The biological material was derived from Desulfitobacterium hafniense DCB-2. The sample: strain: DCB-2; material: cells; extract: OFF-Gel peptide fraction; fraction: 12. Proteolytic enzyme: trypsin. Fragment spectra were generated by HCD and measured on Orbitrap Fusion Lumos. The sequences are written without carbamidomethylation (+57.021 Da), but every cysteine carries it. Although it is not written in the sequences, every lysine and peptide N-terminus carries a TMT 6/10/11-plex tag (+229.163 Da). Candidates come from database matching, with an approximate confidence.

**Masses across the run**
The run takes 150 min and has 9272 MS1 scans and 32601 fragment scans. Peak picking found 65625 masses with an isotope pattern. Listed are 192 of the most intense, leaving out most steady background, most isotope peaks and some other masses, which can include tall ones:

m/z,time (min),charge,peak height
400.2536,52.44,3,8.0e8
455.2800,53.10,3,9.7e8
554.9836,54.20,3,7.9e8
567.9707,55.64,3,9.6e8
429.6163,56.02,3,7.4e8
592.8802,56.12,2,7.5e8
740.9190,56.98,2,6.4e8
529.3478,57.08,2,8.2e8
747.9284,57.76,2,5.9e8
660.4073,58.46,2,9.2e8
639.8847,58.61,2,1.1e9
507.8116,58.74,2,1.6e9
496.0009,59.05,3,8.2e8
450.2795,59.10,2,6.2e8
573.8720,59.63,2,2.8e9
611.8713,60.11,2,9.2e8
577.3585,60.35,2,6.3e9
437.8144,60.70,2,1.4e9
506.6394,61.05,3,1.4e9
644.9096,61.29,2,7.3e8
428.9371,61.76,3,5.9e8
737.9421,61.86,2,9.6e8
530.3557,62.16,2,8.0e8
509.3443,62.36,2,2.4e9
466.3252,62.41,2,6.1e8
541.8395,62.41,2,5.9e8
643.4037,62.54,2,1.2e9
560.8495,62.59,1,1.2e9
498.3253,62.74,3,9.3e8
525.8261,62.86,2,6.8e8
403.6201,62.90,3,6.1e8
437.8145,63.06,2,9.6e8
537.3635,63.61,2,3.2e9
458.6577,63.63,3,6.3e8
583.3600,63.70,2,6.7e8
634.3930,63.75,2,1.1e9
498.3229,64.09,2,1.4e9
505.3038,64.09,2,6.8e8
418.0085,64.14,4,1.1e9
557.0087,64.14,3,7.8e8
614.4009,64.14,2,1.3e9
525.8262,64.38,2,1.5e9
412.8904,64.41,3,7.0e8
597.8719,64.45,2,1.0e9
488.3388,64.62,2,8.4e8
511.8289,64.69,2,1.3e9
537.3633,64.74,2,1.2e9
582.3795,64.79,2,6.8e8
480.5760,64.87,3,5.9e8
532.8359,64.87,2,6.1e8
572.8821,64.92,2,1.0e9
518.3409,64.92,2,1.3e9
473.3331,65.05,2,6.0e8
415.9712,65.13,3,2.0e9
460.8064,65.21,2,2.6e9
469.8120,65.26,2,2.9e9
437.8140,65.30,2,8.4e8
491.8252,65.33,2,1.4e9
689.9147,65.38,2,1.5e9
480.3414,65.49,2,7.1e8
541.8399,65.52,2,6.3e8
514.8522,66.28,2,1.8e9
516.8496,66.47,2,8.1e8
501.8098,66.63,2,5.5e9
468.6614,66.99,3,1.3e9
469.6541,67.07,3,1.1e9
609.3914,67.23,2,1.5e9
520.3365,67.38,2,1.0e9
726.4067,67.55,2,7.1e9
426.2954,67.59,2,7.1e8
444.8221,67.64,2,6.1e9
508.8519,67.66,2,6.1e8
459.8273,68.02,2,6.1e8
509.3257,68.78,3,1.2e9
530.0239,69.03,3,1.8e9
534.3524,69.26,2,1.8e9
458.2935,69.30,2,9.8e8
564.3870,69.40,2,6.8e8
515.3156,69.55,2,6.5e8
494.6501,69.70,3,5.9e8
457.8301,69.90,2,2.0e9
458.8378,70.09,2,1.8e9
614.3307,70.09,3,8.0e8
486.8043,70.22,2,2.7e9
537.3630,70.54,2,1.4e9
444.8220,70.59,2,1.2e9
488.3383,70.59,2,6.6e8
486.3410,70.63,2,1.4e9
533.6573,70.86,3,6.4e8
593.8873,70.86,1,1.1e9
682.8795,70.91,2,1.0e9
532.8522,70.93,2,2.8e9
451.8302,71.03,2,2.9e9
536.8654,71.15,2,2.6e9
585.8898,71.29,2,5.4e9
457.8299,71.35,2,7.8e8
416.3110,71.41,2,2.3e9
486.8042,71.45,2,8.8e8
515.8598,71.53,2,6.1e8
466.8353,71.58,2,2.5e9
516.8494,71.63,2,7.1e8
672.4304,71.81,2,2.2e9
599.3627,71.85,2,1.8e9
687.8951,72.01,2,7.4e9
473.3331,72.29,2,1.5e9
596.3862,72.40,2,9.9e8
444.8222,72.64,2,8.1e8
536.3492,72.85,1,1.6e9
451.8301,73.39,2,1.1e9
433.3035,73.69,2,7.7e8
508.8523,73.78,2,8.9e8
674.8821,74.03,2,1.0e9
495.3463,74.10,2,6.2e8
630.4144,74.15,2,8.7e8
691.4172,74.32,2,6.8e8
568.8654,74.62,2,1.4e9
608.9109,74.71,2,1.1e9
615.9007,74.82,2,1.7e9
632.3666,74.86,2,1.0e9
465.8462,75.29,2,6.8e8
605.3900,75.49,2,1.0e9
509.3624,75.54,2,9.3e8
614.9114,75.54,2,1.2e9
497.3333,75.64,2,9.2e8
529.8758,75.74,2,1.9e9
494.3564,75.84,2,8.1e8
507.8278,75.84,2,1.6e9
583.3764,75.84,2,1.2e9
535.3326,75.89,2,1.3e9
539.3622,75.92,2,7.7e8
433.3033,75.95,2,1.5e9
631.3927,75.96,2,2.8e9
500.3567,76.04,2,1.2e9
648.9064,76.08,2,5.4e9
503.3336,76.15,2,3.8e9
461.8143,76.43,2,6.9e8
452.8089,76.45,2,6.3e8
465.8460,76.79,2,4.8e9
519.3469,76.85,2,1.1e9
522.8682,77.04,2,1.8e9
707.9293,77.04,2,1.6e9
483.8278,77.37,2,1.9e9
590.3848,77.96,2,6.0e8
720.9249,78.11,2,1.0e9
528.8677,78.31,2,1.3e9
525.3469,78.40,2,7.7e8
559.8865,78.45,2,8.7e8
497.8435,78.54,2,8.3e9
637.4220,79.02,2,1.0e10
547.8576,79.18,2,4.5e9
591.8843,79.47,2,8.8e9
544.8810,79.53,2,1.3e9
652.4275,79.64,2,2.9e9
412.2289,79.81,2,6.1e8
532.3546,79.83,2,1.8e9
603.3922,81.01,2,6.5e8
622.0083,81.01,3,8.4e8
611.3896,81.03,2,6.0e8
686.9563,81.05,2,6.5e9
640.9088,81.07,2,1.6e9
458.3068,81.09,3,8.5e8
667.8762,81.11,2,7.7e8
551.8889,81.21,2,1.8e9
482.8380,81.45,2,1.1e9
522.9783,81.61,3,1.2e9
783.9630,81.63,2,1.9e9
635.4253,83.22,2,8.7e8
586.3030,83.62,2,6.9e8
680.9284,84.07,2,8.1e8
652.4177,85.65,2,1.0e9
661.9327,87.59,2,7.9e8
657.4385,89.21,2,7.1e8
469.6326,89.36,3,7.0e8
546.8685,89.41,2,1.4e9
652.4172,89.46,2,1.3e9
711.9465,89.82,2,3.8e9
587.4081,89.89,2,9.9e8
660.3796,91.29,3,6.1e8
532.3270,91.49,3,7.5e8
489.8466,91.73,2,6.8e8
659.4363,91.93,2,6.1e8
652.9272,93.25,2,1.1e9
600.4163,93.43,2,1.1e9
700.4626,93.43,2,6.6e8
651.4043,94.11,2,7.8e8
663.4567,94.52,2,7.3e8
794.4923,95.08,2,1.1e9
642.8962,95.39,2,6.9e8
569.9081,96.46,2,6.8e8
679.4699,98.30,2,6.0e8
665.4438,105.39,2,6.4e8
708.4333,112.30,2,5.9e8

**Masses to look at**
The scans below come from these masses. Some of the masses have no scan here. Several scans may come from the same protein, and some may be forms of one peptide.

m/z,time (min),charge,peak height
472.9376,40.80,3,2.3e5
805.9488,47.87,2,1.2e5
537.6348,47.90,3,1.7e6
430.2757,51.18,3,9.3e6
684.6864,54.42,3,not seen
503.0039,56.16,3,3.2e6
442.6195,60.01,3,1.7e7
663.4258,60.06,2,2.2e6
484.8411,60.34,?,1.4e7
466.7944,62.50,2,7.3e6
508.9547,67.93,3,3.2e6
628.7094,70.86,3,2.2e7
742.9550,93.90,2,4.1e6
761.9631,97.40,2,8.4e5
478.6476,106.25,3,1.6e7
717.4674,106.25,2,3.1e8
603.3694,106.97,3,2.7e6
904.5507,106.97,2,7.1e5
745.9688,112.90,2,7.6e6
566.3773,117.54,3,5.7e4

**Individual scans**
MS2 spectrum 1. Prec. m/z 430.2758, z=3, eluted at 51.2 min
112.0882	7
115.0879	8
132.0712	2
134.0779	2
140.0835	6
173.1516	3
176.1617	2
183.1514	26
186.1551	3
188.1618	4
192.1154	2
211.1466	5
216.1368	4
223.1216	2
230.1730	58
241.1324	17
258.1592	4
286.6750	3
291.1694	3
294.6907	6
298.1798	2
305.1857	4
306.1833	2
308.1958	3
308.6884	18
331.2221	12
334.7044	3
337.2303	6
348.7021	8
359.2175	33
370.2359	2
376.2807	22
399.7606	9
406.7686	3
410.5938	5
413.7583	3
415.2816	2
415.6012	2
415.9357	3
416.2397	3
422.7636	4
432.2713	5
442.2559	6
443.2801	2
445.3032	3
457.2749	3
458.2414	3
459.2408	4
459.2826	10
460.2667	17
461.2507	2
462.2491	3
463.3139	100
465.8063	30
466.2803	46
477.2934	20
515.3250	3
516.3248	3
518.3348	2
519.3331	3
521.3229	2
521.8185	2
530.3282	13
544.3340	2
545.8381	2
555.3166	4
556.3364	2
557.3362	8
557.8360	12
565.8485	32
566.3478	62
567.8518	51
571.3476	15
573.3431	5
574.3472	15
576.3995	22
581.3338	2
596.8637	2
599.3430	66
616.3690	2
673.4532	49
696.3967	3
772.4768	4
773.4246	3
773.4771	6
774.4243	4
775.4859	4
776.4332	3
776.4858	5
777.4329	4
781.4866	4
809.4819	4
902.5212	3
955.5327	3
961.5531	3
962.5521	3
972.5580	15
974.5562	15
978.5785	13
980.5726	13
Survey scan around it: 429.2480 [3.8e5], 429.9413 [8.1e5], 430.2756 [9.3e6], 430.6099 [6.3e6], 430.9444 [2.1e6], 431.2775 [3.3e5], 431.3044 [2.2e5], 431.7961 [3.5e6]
Putative peptide: ETRPISK, 0.50; or ETRPLSK, 0.50
I/L variants: identical fragment masses.
What each peak is, assuming the first:
y1: 376.2807
y2: 463.3139
y3: 576.3995
y4: 673.4532
y4²⁺: 337.2303
y5²⁺: 415.2816
y6²⁺: 465.8063
b1: 359.2175
b2: 460.2667
b3: 616.3690
b3²⁺: 308.6884
b5²⁺: 413.7583
b6²⁺: 457.2749
y2-H2O: 445.3032
y5-NH3²⁺: 406.7686
b2-H2O: 442.2559
b3-NH3: 599.3430
b4-NH3: 696.3967
b4-NH3²⁺: 348.7021
b5-NH3: 809.4819
a1: 331.2221
a2: 432.2713
int(PIS): 298.1798
immonium R-NH3: 112.0882
tag ion: 230.1730

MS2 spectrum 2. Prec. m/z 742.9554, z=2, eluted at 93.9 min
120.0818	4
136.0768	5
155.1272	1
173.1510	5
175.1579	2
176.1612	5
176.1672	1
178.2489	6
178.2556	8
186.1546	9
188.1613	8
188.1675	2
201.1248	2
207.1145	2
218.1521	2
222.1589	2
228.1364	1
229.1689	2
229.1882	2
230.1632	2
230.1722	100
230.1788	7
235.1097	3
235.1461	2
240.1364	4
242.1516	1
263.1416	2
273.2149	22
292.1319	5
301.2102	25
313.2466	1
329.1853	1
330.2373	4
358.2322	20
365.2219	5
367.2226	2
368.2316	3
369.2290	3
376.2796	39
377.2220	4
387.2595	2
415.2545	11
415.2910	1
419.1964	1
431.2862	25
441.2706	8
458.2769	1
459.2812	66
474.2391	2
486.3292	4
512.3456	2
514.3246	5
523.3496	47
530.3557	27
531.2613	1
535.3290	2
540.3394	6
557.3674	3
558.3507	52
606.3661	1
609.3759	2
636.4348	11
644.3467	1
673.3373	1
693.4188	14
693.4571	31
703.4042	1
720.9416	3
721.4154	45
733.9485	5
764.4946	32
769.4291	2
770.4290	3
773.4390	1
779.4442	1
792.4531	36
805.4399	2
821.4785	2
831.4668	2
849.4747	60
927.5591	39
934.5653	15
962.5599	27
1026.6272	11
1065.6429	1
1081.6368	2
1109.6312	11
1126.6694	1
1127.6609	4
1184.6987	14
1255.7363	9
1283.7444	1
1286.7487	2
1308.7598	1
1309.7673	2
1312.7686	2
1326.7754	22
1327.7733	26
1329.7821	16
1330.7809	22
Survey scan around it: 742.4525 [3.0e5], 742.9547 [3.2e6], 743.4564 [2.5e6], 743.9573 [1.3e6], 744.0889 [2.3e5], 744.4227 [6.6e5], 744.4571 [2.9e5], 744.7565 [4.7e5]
Putative peptide: AGTVYAGIFK, 0.99
What each peak is:
y1: 376.2796
y2: 523.3496
y3: 636.4348
y4: 693.4571
y5: 764.4946
y6: 927.5591
y7: 1026.6272
y9: 1184.6987
b1: 301.2102
b2: 358.2322
b3: 459.2812
b4: 558.3507
b5: 721.4154
b6: 792.4531
b7: 849.4747
b8: 962.5599
b9: 1109.6312
b3-H2O: 441.2706
b4-H2O: 540.3394
b5-H2O: 703.4042
b7-H2O: 831.4668
a1: 273.2149
a2: 330.2373
a3: 431.2862
a4: 530.3557
a5: 693.4188
a7: 821.4785
a8: 934.5653
a9: 1081.6368
precursor-H2O²⁺: 733.9485
int(TV): 201.1248
int(YA-CO): 207.1145
int(YA): 235.1097
int(VY-CO): 235.1461
int(AGI): 242.1516
int(VY): 263.1416
int(YAG): 292.1319
immonium F: 120.0818
immonium Y: 136.0768
tag ion: 230.1722

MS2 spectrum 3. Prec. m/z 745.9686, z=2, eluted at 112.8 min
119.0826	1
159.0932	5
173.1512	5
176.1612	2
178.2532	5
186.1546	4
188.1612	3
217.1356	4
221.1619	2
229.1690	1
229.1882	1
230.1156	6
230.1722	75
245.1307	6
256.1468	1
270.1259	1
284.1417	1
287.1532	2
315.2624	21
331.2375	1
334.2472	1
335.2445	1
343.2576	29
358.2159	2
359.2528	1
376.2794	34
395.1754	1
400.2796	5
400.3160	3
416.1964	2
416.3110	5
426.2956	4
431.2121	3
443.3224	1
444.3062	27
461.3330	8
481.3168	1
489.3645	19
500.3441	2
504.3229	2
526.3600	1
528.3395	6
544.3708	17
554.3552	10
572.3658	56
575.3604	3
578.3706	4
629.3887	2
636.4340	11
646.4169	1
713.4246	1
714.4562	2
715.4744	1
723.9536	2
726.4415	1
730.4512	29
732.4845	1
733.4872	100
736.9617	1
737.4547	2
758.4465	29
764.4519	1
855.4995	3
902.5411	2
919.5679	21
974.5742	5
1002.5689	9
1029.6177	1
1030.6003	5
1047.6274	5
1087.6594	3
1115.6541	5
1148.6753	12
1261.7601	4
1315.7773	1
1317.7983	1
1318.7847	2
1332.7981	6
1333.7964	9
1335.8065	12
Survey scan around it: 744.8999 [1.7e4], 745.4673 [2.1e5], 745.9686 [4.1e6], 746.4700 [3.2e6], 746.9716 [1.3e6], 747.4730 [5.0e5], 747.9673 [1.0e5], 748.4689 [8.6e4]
Putative peptide: LTQWPFLK, 0.99
What each peak is:
y1: 376.2794
y2: 489.3645
y3: 636.4340
y4: 733.4872
y5: 919.5679
y6: 1047.6274
y7: 1148.6753
b1: 343.2576
b2: 444.3062
b3: 572.3658
b4: 758.4465
b5: 855.4995
b6: 1002.5689
b7: 1115.6541
y1-NH3: 359.2528
y4-H2O: 715.4744
y5-NH3: 902.5411
y6-NH3: 1030.6003
b2-H2O: 426.2956
b3-H2O: 554.3552
a1: 315.2624
a2: 416.3110
a3: 544.3708
a4: 730.4512
a6: 974.5742
a7: 1087.6594
precursor-H2O²⁺: 736.9617
precursor-NH3²⁺: 737.4547
int(PF-CO): 217.1356
int(TQ): 230.1156
int(PF): 245.1307
int(WP-CO): 256.1468
int(WP): 284.1417
int(PFL): 358.2159
int(TQW): 416.1964
int(WPF): 431.2121
immonium W: 159.0932
tag ion: 230.1722

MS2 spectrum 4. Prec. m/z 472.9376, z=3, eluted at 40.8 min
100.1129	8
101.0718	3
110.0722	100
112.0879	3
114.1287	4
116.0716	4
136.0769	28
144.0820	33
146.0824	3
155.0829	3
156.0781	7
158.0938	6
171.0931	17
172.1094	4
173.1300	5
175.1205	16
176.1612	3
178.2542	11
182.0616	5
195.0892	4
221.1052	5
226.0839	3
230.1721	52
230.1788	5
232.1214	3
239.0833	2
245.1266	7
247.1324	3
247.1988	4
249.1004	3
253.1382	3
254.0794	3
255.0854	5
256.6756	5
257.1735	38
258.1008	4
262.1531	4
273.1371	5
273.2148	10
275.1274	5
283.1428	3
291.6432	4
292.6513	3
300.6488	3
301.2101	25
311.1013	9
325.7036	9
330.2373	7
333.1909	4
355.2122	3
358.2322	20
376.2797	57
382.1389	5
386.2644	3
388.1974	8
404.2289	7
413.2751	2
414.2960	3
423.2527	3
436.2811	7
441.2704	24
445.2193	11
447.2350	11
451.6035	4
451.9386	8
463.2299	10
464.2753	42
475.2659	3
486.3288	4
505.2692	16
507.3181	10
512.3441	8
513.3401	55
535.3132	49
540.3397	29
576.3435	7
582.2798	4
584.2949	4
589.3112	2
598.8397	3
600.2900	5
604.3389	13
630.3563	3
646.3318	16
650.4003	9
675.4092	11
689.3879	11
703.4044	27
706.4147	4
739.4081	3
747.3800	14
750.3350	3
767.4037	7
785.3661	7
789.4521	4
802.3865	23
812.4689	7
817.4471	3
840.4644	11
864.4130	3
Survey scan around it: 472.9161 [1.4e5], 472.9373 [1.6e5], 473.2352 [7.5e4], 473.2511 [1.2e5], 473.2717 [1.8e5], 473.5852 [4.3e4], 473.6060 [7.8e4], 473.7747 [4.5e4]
Putative peptide: QM(+15.99)VYHHK, 0.99
What each peak is:
y1: 376.2797
y2: 513.3401
y2²⁺: 257.1735
y3: 650.4003
y3²⁺: 325.7036
b1: 358.2322
b2: 505.2692
b3: 604.3389
b4: 767.4037
b2-CH4SO: 441.2704
b3-CH4SO: 540.3397
b4-CH4SO: 703.4044
b5-CH4SO: 840.4644
a1: 330.2373
a3: 576.3435
a4: 739.4081
precursor-CH4SO³⁺: 451.6035
immonium Q: 101.0718
immonium H: 110.0722
immonium Y: 136.0769
tag ion: 230.1721

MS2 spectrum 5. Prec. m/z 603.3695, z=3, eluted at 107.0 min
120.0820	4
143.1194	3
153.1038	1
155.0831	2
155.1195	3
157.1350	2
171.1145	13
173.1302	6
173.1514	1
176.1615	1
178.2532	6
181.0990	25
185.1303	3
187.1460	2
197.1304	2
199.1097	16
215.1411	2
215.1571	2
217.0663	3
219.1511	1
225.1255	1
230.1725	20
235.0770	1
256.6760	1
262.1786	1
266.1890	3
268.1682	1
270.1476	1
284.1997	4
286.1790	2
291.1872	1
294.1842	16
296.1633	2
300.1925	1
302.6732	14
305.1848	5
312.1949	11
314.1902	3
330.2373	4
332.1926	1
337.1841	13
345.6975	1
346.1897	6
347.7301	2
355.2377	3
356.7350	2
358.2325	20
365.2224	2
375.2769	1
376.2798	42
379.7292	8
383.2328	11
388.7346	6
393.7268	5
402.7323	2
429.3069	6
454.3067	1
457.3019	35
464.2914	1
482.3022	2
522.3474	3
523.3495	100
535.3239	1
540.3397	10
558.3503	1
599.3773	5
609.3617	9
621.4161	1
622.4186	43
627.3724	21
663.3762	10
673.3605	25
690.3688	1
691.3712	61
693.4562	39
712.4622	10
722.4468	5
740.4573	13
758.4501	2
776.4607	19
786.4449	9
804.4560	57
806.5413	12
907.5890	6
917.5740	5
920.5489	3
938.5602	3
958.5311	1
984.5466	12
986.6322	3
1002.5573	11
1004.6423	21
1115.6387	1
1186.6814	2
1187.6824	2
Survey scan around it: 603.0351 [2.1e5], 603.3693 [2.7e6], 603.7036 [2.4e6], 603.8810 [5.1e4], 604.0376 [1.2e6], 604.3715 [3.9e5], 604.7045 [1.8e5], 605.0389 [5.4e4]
Putative peptide: QVM(+15.99)SIPTLAVFK, 0.99
What each peak is:
y1: 376.2798
y2: 523.3495
y2²⁺: 262.1786
y3: 622.4186
y4: 693.4562
y5: 806.5413
y6: 907.5890
y7: 1004.6423
b1: 358.2325
b2: 457.3019
b4: 691.3712
b5: 804.4560
b7: 1002.5573
b8: 1115.6387
b9: 1186.6814
y7-H2O: 986.6322
b3-CH4SO: 540.3397
b4-CH4SO: 627.3724
b4-H2O: 673.3605
b5-CH4SO: 740.4573
b5-H2O: 786.4449
b7-CH4SO: 938.5602
b7-H2O: 984.5466
a1: 330.2373
a2: 429.3069
a4: 663.3762
a5: 776.4607
int(AV-CO): 143.1194
int(LA-CO): 157.1350
int(AV): 171.1145
int(PT-H2O): 181.0990
int(LA): 185.1303
int(TL-CO): 187.1460
int(TL-H2O): 197.1304
int(PT): 199.1097
int(TL): 215.1411
int(M(+15.99)S-H2O): 217.0663
int(M(+15.99)S): 235.0770
int(TLA-H2O): 268.1682
int(LAV): 284.1997
int(TLA): 286.1790
int(IPT-H2O): 294.1842
int(IPT): 312.1949
int(PTLA): 383.2328
int(PTLAV): 482.3022
immonium F: 120.0820
tag ion: 230.1725
b9 isotope: 1187.6824

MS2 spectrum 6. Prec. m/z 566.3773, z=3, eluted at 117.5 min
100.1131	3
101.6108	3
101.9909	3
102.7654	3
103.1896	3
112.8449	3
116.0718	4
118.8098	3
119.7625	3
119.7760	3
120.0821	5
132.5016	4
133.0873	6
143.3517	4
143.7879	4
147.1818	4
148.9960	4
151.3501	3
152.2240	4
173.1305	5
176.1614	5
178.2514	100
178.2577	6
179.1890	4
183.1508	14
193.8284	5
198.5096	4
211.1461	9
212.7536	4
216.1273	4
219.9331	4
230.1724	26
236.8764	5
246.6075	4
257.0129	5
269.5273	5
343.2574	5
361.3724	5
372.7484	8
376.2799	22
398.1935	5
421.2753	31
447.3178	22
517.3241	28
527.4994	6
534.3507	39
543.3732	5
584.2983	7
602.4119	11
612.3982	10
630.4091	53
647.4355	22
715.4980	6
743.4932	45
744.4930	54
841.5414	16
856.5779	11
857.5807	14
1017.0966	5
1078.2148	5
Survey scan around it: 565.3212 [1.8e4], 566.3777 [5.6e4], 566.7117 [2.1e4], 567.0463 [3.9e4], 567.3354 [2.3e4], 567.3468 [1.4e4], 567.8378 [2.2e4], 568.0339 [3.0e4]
Putative peptide: unassigned

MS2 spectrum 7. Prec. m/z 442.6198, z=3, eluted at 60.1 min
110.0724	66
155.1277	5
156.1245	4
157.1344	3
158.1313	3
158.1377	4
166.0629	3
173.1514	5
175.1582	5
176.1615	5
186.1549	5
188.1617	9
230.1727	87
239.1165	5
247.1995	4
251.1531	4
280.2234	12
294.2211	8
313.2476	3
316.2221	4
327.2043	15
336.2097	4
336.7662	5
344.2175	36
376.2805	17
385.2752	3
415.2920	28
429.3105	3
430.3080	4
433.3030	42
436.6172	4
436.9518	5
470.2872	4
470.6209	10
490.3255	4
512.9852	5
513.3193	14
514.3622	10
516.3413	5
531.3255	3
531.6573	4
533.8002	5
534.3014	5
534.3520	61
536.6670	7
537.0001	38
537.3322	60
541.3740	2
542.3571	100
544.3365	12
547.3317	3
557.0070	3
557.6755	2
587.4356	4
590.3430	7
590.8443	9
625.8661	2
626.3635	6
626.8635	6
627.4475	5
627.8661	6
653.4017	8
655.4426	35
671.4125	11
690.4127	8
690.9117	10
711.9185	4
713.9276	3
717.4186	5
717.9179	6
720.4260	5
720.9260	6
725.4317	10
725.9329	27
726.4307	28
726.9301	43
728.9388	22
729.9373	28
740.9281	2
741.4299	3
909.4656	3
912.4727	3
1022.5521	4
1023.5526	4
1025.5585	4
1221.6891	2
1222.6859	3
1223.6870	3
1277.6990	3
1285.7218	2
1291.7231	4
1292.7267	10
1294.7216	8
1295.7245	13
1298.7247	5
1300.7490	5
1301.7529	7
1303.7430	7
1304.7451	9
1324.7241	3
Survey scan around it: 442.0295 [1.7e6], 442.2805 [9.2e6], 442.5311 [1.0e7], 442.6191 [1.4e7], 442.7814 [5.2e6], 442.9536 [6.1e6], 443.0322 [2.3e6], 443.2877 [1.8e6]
Putative peptide: NVVIHTGK, 0.99
What each peak is:
y1: 376.2805
y2: 433.3030
y3: 534.3520
y4: 671.4125
y4²⁺: 336.2097
b1: 344.2175
b3: 542.3571
b4: 655.4426
y3-H2O: 516.3413
y4-H2O: 653.4017
y4-H2O²⁺: 327.2043
a1: 316.2221
a2: 415.2920
a3: 514.3622
a4: 627.4475
precursor-H2O³⁺: 436.6172
immonium H: 110.0724
tag ion: 230.1727
precursor-H2O³⁺ isotope: 436.9518

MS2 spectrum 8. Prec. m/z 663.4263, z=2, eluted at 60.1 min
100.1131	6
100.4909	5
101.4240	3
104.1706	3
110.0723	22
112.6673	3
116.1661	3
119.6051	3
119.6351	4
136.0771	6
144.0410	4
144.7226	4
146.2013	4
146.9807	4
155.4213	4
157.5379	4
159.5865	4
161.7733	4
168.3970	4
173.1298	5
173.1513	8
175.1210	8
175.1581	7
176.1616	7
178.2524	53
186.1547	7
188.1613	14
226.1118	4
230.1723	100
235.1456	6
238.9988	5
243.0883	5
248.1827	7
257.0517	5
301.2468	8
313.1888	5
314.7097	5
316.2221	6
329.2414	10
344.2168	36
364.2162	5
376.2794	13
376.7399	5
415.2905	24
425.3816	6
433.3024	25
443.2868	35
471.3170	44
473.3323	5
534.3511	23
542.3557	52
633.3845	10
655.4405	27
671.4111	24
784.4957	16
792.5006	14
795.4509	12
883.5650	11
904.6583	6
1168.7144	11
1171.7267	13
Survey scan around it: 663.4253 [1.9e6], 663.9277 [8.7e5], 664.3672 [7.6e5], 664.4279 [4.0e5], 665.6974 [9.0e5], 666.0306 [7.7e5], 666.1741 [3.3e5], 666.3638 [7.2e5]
Same neutral mass as scan 7, at another charge and at about the same time. Recurring here: scan 7's b1, b3, b4, y1, y2, y3 and y4.
Putative peptide: NVVIHTGK, 0.99
What each peak is:
y1: 376.2794
y2: 433.3024
y3: 534.3511
y4: 671.4111
y5: 784.4957
y6: 883.5650
b1: 344.2168
b2: 443.2868
b3: 542.3557
b4: 655.4405
b5: 792.5006
a1: 316.2221
a2: 415.2905
immonium H: 110.0723
tag ion: 230.1723

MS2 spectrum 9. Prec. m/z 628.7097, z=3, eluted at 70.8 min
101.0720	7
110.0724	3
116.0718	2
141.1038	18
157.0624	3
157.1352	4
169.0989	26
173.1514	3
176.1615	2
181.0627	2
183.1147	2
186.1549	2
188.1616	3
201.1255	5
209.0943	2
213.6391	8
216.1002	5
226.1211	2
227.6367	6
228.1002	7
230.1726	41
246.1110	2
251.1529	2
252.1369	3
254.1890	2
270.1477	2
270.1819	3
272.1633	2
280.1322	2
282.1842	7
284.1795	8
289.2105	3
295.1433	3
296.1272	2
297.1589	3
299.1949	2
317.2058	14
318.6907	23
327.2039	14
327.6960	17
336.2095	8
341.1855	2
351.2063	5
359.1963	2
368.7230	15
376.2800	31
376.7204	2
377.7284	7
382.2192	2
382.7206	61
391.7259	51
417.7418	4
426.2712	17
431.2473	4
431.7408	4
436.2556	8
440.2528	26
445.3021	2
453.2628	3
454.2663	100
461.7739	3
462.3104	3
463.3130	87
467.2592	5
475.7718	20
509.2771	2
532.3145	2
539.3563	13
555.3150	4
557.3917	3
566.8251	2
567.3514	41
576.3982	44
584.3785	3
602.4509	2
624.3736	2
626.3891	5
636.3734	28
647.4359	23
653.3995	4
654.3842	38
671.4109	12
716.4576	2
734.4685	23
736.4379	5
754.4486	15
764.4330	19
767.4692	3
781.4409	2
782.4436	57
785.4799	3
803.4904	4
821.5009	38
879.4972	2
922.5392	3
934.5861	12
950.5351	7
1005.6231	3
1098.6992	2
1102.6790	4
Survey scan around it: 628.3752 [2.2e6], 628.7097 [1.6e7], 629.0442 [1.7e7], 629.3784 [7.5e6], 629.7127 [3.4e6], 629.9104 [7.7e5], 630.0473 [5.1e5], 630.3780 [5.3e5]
Putative peptide: SHISQPALSSAISK, 0.99
What each peak is:
y1: 376.2800
y2: 463.3130
y3: 576.3982
y4: 647.4359
y5: 734.4685
y6: 821.5009
y7: 934.5861
y8: 1005.6231
y9: 1102.6790
b1: 317.2058
b2: 454.2663
b2²⁺: 227.6367
b3: 567.3514
b3²⁺: 284.1795
b4: 654.3842
b4²⁺: 327.6960
b5: 782.4436
b5²⁺: 391.7259
b6: 879.4972
b6²⁺: 440.2528
b7: 950.5351
b7²⁺: 475.7718
b8²⁺: 532.3145
y2-H2O: 445.3021
y5-H2O: 716.4576
y6-H2O: 803.4904
b2-H2O: 436.2556
b4-H2O: 636.3734
b4-H2O²⁺: 318.6907
b5-H2O: 764.4330
b5-H2O²⁺: 382.7206
b6-H2O²⁺: 431.2473
b6-NH3²⁺: 431.7408
b7-NH3²⁺: 467.2592
b9-H2O²⁺: 566.8251
a1: 289.2105
a2: 426.2712
a3: 539.3563
a4: 626.3891
a5: 754.4486
a7: 922.5392
int(PA-CO): 141.1038
int(PA): 169.0989
int(IS-H2O): 183.1147
int(IS): 201.1255
int(SQ): 216.1002
int(QP): 226.1211
int(SSA-H2O): 228.1002
int(SSA): 246.1110
int(HI): 251.1529
int(ALS): 272.1633
int(PAL): 282.1842
int(QPA): 297.1589
int(ALSS): 359.1963
immonium Q: 101.0720
immonium H: 110.0724
tag ion: 230.1726

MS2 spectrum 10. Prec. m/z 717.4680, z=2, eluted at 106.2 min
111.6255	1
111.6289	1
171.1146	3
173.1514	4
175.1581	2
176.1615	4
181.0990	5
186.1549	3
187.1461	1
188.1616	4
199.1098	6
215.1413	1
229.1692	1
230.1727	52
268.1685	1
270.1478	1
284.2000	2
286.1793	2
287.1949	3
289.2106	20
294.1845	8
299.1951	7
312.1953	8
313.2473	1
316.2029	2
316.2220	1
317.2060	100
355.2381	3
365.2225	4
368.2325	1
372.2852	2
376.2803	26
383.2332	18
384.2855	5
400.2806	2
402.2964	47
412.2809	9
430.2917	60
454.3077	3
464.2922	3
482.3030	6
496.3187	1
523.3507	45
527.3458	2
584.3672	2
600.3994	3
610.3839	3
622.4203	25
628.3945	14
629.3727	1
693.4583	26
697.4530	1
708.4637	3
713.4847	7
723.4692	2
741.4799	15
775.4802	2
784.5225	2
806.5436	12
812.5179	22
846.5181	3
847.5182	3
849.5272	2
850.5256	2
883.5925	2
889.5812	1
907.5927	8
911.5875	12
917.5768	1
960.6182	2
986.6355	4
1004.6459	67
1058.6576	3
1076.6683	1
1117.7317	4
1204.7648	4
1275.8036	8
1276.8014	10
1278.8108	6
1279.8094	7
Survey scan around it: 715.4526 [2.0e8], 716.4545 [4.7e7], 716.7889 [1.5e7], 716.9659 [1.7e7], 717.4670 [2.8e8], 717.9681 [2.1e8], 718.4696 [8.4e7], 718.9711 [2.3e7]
Against scan 5, this peptide measures about 374.17 Da lighter. Recurring here: that scan's y1, y2, y3, y4, y5, y6 and y7. Shifted by that mass: that scan's b4 to 317.2060 (b1 here), b5 to 430.2917 (b2 here), b7 to 628.3945 (b4 here), b8 to 741.4799 (b5 here), b9 to 812.5179 (b6 here).
Putative peptide: SIPTLAVFK, 0.99
What each peak is:
y1: 376.2803
y2: 523.3507
y3: 622.4203
y4: 693.4583
y5: 806.5436
y6: 907.5927
y7: 1004.6459
y8: 1117.7317
b1: 317.2060
b2: 430.2917
b3: 527.3458
b4: 628.3945
b5: 741.4799
b6: 812.5179
b7: 911.5875
b8: 1058.6576
y6-H2O: 889.5812
y7-H2O: 986.6355
b2-H2O: 412.2809
b4-H2O: 610.3839
b5-H2O: 723.4692
a1: 289.2106
a2: 402.2964
a4: 600.3994
a5: 713.4847
a6: 784.5225
a7: 883.5925
precursor-H2O²⁺: 708.4637
int(AV): 171.1146
int(PT-H2O): 181.0990
int(TL-CO): 187.1461
int(PT): 199.1098
int(TL): 215.1413
int(TLA-H2O): 268.1685
int(LAV): 284.2000
int(TLA): 286.1793
int(IPT-H2O): 294.1845
int(IPT): 312.1953
int(PTLA): 383.2332
int(PTLAV): 482.3030
int(PTLAVF): 629.3727
tag ion: 230.1727

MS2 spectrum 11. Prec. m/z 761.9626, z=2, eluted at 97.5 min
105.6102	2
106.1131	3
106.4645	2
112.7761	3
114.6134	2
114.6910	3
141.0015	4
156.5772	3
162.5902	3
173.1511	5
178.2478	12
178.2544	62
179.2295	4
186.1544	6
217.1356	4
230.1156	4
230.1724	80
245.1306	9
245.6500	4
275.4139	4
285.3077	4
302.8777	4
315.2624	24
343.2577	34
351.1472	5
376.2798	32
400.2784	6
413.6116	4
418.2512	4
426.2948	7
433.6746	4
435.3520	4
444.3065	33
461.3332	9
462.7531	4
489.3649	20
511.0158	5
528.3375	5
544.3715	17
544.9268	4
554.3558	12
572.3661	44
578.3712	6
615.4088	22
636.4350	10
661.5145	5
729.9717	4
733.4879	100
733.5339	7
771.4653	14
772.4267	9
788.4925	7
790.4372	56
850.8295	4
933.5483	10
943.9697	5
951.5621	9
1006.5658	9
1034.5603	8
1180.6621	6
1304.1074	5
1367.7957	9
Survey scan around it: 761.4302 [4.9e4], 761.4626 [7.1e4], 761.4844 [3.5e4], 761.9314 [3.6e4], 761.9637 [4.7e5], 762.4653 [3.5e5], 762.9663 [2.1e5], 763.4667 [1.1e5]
Against scan 3, this peptide measures about 31.99 Da heavier. The peaks in common include that scan's b1, b2, b3, y1, y2, y3 and y4. Moved by the same mass: that scan's b4 to 790.4372, b6 to 1034.5603, y5 to 951.5621, y7 to 1180.6621.
Putative peptide: LTQW(+31.99)PFLK, 0.90
What each peak is:
y1: 376.2798
y2: 489.3649
y3: 636.4350
y4: 733.4879
y5: 951.5621
y7: 1180.6621
b1: 343.2577
b2: 444.3065
b3: 572.3661
b4: 790.4372
b6: 1034.5603
b2-H2O: 426.2948
b3-H2O: 554.3558
b4-H2O: 772.4267
a1: 315.2624
a3: 544.3715
a6: 1006.5658
int(PF-CO): 217.1356
int(TQ): 230.1156
int(PF): 245.1306
tag ion: 230.1724

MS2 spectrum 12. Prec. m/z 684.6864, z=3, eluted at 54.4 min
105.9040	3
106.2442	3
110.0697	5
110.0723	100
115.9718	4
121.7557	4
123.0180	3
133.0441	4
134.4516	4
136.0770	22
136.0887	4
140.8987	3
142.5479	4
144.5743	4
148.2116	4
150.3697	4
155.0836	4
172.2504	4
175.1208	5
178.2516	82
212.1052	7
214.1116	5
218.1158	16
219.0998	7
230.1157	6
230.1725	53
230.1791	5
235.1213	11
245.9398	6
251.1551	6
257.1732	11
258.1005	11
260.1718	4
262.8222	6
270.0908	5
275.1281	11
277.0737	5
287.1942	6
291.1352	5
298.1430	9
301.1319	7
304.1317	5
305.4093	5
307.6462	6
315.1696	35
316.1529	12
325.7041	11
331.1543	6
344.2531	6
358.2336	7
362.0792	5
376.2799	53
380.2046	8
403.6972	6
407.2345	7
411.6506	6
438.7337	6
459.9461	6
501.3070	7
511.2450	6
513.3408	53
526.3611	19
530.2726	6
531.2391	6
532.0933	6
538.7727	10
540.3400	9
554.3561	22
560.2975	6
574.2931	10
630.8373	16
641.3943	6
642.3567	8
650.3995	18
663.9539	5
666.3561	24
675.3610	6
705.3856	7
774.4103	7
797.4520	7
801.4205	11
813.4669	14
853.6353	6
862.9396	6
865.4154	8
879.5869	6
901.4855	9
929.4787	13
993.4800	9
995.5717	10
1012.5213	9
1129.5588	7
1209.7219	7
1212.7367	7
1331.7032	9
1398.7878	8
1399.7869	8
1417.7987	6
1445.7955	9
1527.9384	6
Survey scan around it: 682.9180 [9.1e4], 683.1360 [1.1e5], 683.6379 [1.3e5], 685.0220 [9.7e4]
Relative to scan 4, the neutral mass is about 635.25 Da heavier. The peaks in common include scan 4's y1, y2, y2²⁺, y3 and y3²⁺. Shifted by that mass: that scan's b1 to 993.4800 (b6 here).
Putative peptide: M(+15.99)LNTCQM(+15.99)VYHHK, 0.99
What each peak is:
y1: 376.2799
y2: 513.3408
y2²⁺: 257.1732
y3: 650.3995
y3²⁺: 325.7041
y4: 813.4669
y4²⁺: 407.2345
b4: 705.3856
b5: 865.4154
b6: 993.4800
y6-CH4SO: 995.5717
b3-CH4SO: 540.3400
b5-CH4SO: 801.4205
b6-CH4SO: 929.4787
immonium H: 110.0723
immonium C(cam): 133.0441
immonium Y: 136.0770
tag ion: 230.1725

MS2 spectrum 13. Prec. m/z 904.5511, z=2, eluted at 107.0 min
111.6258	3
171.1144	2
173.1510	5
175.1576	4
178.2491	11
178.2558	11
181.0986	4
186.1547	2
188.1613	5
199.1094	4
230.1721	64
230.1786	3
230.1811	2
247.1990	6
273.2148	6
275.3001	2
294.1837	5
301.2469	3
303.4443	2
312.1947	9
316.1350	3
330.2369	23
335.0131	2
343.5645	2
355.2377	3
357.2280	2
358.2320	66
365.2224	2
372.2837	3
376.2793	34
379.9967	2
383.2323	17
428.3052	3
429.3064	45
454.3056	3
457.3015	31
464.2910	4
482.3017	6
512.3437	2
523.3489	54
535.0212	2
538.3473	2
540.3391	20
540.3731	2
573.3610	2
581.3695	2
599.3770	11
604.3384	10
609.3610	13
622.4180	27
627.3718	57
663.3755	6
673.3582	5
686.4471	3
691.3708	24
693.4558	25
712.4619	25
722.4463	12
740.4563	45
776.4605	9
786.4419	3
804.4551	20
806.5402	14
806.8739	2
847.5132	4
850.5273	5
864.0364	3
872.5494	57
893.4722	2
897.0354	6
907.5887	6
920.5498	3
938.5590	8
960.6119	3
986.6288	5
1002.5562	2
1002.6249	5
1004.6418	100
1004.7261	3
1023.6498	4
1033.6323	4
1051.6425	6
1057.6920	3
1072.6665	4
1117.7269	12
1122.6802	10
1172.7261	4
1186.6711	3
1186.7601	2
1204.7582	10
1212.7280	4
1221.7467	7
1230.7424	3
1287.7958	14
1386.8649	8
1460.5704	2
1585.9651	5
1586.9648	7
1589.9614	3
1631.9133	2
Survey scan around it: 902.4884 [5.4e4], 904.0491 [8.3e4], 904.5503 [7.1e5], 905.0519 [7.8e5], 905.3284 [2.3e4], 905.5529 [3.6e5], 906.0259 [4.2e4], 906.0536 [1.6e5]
Same neutral mass as scan 5, at another charge and at about the same time. Recurring here: that scan's b9, y1, y2, y3, y4, y5, y6 and y7.
Putative peptide: QVM(+15.99)SIPTLAVFK, 0.99
What each peak is:
y1: 376.2793
y2: 523.3489
y3: 622.4180
y4: 693.4558
y5: 806.5402
y6: 907.5887
y7: 1004.6418
y8: 1117.7269
y9: 1204.7582
b1: 358.2320
b2: 457.3015
b3: 604.3384
b4: 691.3708
b5: 804.4551
b7: 1002.5562
b9: 1186.6711
y7-H2O: 986.6288
y9-H2O: 1186.7601
y10-CH4SO: 1287.7958
y11-CH4SO: 1386.8649
b3-CH4SO: 540.3391
b4-CH4SO: 627.3718
b4-H2O: 673.3582
b5-CH4SO: 740.4563
b5-H2O: 786.4419
b7-CH4SO: 938.5590
b8-CH4SO: 1051.6425
b9-CH4SO: 1122.6802
b10-CH4SO: 1221.7467
a1: 330.2369
a2: 429.3064
a4: 663.3755
a5: 776.4605
precursor-CH4SO²⁺: 872.5494
int(AV): 171.1144
int(PT-H2O): 181.0986
int(PT): 199.1094
int(IPT-H2O): 294.1837
int(IPT): 312.1947
int(PTLA): 383.2323
int(PTLAV): 482.3017
tag ion: 230.1721

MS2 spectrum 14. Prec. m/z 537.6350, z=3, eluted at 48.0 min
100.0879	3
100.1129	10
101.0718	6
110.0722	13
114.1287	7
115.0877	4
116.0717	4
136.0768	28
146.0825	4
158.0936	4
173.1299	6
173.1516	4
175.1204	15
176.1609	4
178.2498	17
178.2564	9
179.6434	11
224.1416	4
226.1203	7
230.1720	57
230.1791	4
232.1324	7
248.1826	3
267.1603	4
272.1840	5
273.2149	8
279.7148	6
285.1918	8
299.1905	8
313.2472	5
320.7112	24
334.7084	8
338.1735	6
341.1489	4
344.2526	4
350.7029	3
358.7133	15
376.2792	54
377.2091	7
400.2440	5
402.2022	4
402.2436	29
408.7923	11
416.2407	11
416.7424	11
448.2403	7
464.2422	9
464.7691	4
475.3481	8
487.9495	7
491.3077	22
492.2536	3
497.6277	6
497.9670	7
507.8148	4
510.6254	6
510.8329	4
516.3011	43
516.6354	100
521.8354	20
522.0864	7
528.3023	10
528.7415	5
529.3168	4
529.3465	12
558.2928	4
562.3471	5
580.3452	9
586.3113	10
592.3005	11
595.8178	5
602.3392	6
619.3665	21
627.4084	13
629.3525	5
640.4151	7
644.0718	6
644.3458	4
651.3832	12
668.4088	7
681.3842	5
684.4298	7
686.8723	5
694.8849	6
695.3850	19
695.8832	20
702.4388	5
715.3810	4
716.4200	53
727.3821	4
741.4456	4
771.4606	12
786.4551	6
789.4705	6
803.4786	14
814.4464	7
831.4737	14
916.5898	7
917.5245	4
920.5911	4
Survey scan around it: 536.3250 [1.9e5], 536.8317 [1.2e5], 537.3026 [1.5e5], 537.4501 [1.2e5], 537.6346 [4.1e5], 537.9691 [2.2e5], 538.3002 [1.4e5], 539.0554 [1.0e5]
Putative peptide: RM(+15.99)QAYPQDK, 0.95
What each peak is:
y1: 376.2792
y2: 491.3077
y3: 619.3665
y4: 716.4200
y4²⁺: 358.7133
b2²⁺: 267.1603
b5²⁺: 448.2403
y3-NH3: 602.3392
b3-NH3: 644.3458
b4-CH4SO: 668.4088
b4-NH3: 715.3810
b5-CH4SO: 831.4737
precursor-CH4SO³⁺: 516.3011
int(PQD): 341.1489
immonium Q: 101.0718
immonium Y: 136.0768
tag ion: 230.1720

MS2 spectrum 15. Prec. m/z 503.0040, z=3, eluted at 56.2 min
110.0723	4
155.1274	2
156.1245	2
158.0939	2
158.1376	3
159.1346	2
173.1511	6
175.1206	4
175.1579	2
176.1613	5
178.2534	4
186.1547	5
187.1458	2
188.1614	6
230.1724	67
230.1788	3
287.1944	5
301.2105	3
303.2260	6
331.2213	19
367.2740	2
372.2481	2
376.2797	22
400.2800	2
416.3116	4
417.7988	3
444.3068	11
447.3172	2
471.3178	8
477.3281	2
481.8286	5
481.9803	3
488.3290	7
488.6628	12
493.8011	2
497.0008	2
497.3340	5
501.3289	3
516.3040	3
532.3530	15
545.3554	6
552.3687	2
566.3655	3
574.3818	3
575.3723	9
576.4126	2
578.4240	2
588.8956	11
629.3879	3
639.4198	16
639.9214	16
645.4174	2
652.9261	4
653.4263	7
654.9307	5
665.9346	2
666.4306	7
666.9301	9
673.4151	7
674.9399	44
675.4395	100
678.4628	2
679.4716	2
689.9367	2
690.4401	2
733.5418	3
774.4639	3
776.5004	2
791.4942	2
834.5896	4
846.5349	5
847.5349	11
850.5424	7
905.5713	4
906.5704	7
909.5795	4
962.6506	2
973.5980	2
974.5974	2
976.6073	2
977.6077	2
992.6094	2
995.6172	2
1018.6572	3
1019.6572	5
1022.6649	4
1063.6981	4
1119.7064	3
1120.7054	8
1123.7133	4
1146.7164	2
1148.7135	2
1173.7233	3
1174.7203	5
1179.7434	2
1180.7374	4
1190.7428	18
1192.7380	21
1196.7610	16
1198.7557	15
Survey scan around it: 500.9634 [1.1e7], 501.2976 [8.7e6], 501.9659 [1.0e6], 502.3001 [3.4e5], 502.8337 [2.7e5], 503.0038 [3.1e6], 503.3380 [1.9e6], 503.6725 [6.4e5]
Putative peptide: TITQTKK, 0.99
What each peak is:
y1: 376.2797
y2: 733.5418
y2²⁺: 367.2740
y3: 834.5896
y3²⁺: 417.7988
y4: 962.6506
y4²⁺: 481.8286
y5: 1063.6981
y5²⁺: 532.3530
y6²⁺: 588.8956
b1: 331.2213
b2: 444.3068
b3: 545.3554
b4: 673.4151
b5: 774.4639
b6²⁺: 566.3655
a1: 303.2260
a2: 416.3116
a4: 645.4174
precursor-H2O³⁺: 497.0008
precursor-NH3³⁺: 497.3340
tag ion: 230.1724

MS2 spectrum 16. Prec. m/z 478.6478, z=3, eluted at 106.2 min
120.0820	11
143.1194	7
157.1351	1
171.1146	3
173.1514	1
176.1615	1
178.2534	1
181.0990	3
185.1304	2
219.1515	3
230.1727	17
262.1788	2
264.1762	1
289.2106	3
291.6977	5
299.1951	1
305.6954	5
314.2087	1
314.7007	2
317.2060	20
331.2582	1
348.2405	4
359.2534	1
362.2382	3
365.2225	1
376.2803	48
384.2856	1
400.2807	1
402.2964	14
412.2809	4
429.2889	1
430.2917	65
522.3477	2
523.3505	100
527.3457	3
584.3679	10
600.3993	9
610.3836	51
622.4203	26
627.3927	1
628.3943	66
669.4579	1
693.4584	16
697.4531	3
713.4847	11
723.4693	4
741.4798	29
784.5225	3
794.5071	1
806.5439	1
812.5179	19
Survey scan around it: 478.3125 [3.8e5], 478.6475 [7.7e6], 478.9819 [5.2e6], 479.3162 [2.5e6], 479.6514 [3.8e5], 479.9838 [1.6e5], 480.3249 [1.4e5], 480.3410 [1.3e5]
Same neutral mass as scan 10, at another charge and at about the same time. Recurring here: that scan's b4, b5, b6, y1, y2, y3, y4 and y5.
Putative peptide: SIPTLAVFK, 0.99
What each peak is:
y1: 376.2803
y2: 523.3505
y2²⁺: 262.1788
y3: 622.4203
y4: 693.4584
y5: 806.5439
b1: 317.2060
b2: 430.2917
b3: 527.3457
b4: 628.3943
b5: 741.4798
b6: 812.5179
y1-NH3: 359.2534
b2-H2O: 412.2809
b4-H2O: 610.3836
b5-H2O: 723.4693
b6-H2O: 794.5071
a1: 289.2106
a2: 402.2964
a4: 600.3993
a5: 713.4847
a6: 784.5225
int(AV-CO): 143.1194
int(LA-CO): 157.1351
int(AV): 171.1146
int(LA): 185.1304
immonium F: 120.0820
tag ion: 230.1727

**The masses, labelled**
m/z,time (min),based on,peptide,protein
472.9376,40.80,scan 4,QM(+15.99)VYHHK,Ferredoxin (B8FPI9)
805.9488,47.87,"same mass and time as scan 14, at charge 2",RM(+15.99)QAYPQDK,Ferredoxin (B8FPI9)
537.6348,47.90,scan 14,RM(+15.99)QAYPQDK,Ferredoxin (B8FPI9)
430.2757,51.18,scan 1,ETRPISK (I or L uncertain),rpsQ
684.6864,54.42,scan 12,M(+15.99)LNTCQM(+15.99)VYHHK,Ferredoxin (B8FPI9)
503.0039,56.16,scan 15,TITQTKK,rpsQ
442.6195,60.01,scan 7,NVVIHTGK,Ferredoxin (B8FPI9)
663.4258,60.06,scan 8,NVVIHTGK,Ferredoxin (B8FPI9)
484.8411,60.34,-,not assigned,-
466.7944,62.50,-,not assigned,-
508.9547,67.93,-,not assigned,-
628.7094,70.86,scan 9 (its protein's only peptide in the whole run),SHISQPALSSAISK,"Transcriptional regulator, LysR family (B8G0G9) (rests on one peptide)"
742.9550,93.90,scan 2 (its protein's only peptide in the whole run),AGTVYAGIFK,birA (rests on one peptide)
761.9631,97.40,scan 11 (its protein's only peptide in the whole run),LTQW(+31.99)PFLK,nitrite reductase (cytochrome; ammonia-forming) (B8FUH1) (rests on one peptide)
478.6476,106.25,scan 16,SIPTLAVFK,Thioredoxin (B8FQR4)
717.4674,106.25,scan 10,SIPTLAVFK,Thioredoxin (B8FQR4)
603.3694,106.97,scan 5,QVM(+15.99)SIPTLAVFK,Thioredoxin (B8FQR4)
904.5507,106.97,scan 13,QVM(+15.99)SIPTLAVFK,Thioredoxin (B8FQR4)
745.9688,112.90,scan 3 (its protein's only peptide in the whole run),LTQWPFLK,nitrite reductase (cytochrome; ammonia-forming) (B8FUH1) (rests on one peptide)
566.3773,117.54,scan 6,not assigned,-

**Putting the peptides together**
- Scans 1 and 15: 2 peptides of Small ribosomal subunit protein uS17 (rpsQ, B8G1X5). These scans cover residues 38-44 and 64-70 of its 86 residues.
- Scans 4, 7, 8, 12 and 14: 4 peptides of Ferredoxin (Dhaf_3403, B8FPI9). These scans cover residues 1-12, 117-124 and 223-231 of its 347 residues.
- Scans 5, 10, 13 and 16: 2 peptides of Thioredoxin (Dhaf_3584, B8FQR4). These scans cover residues 73-84 of its 109 residues.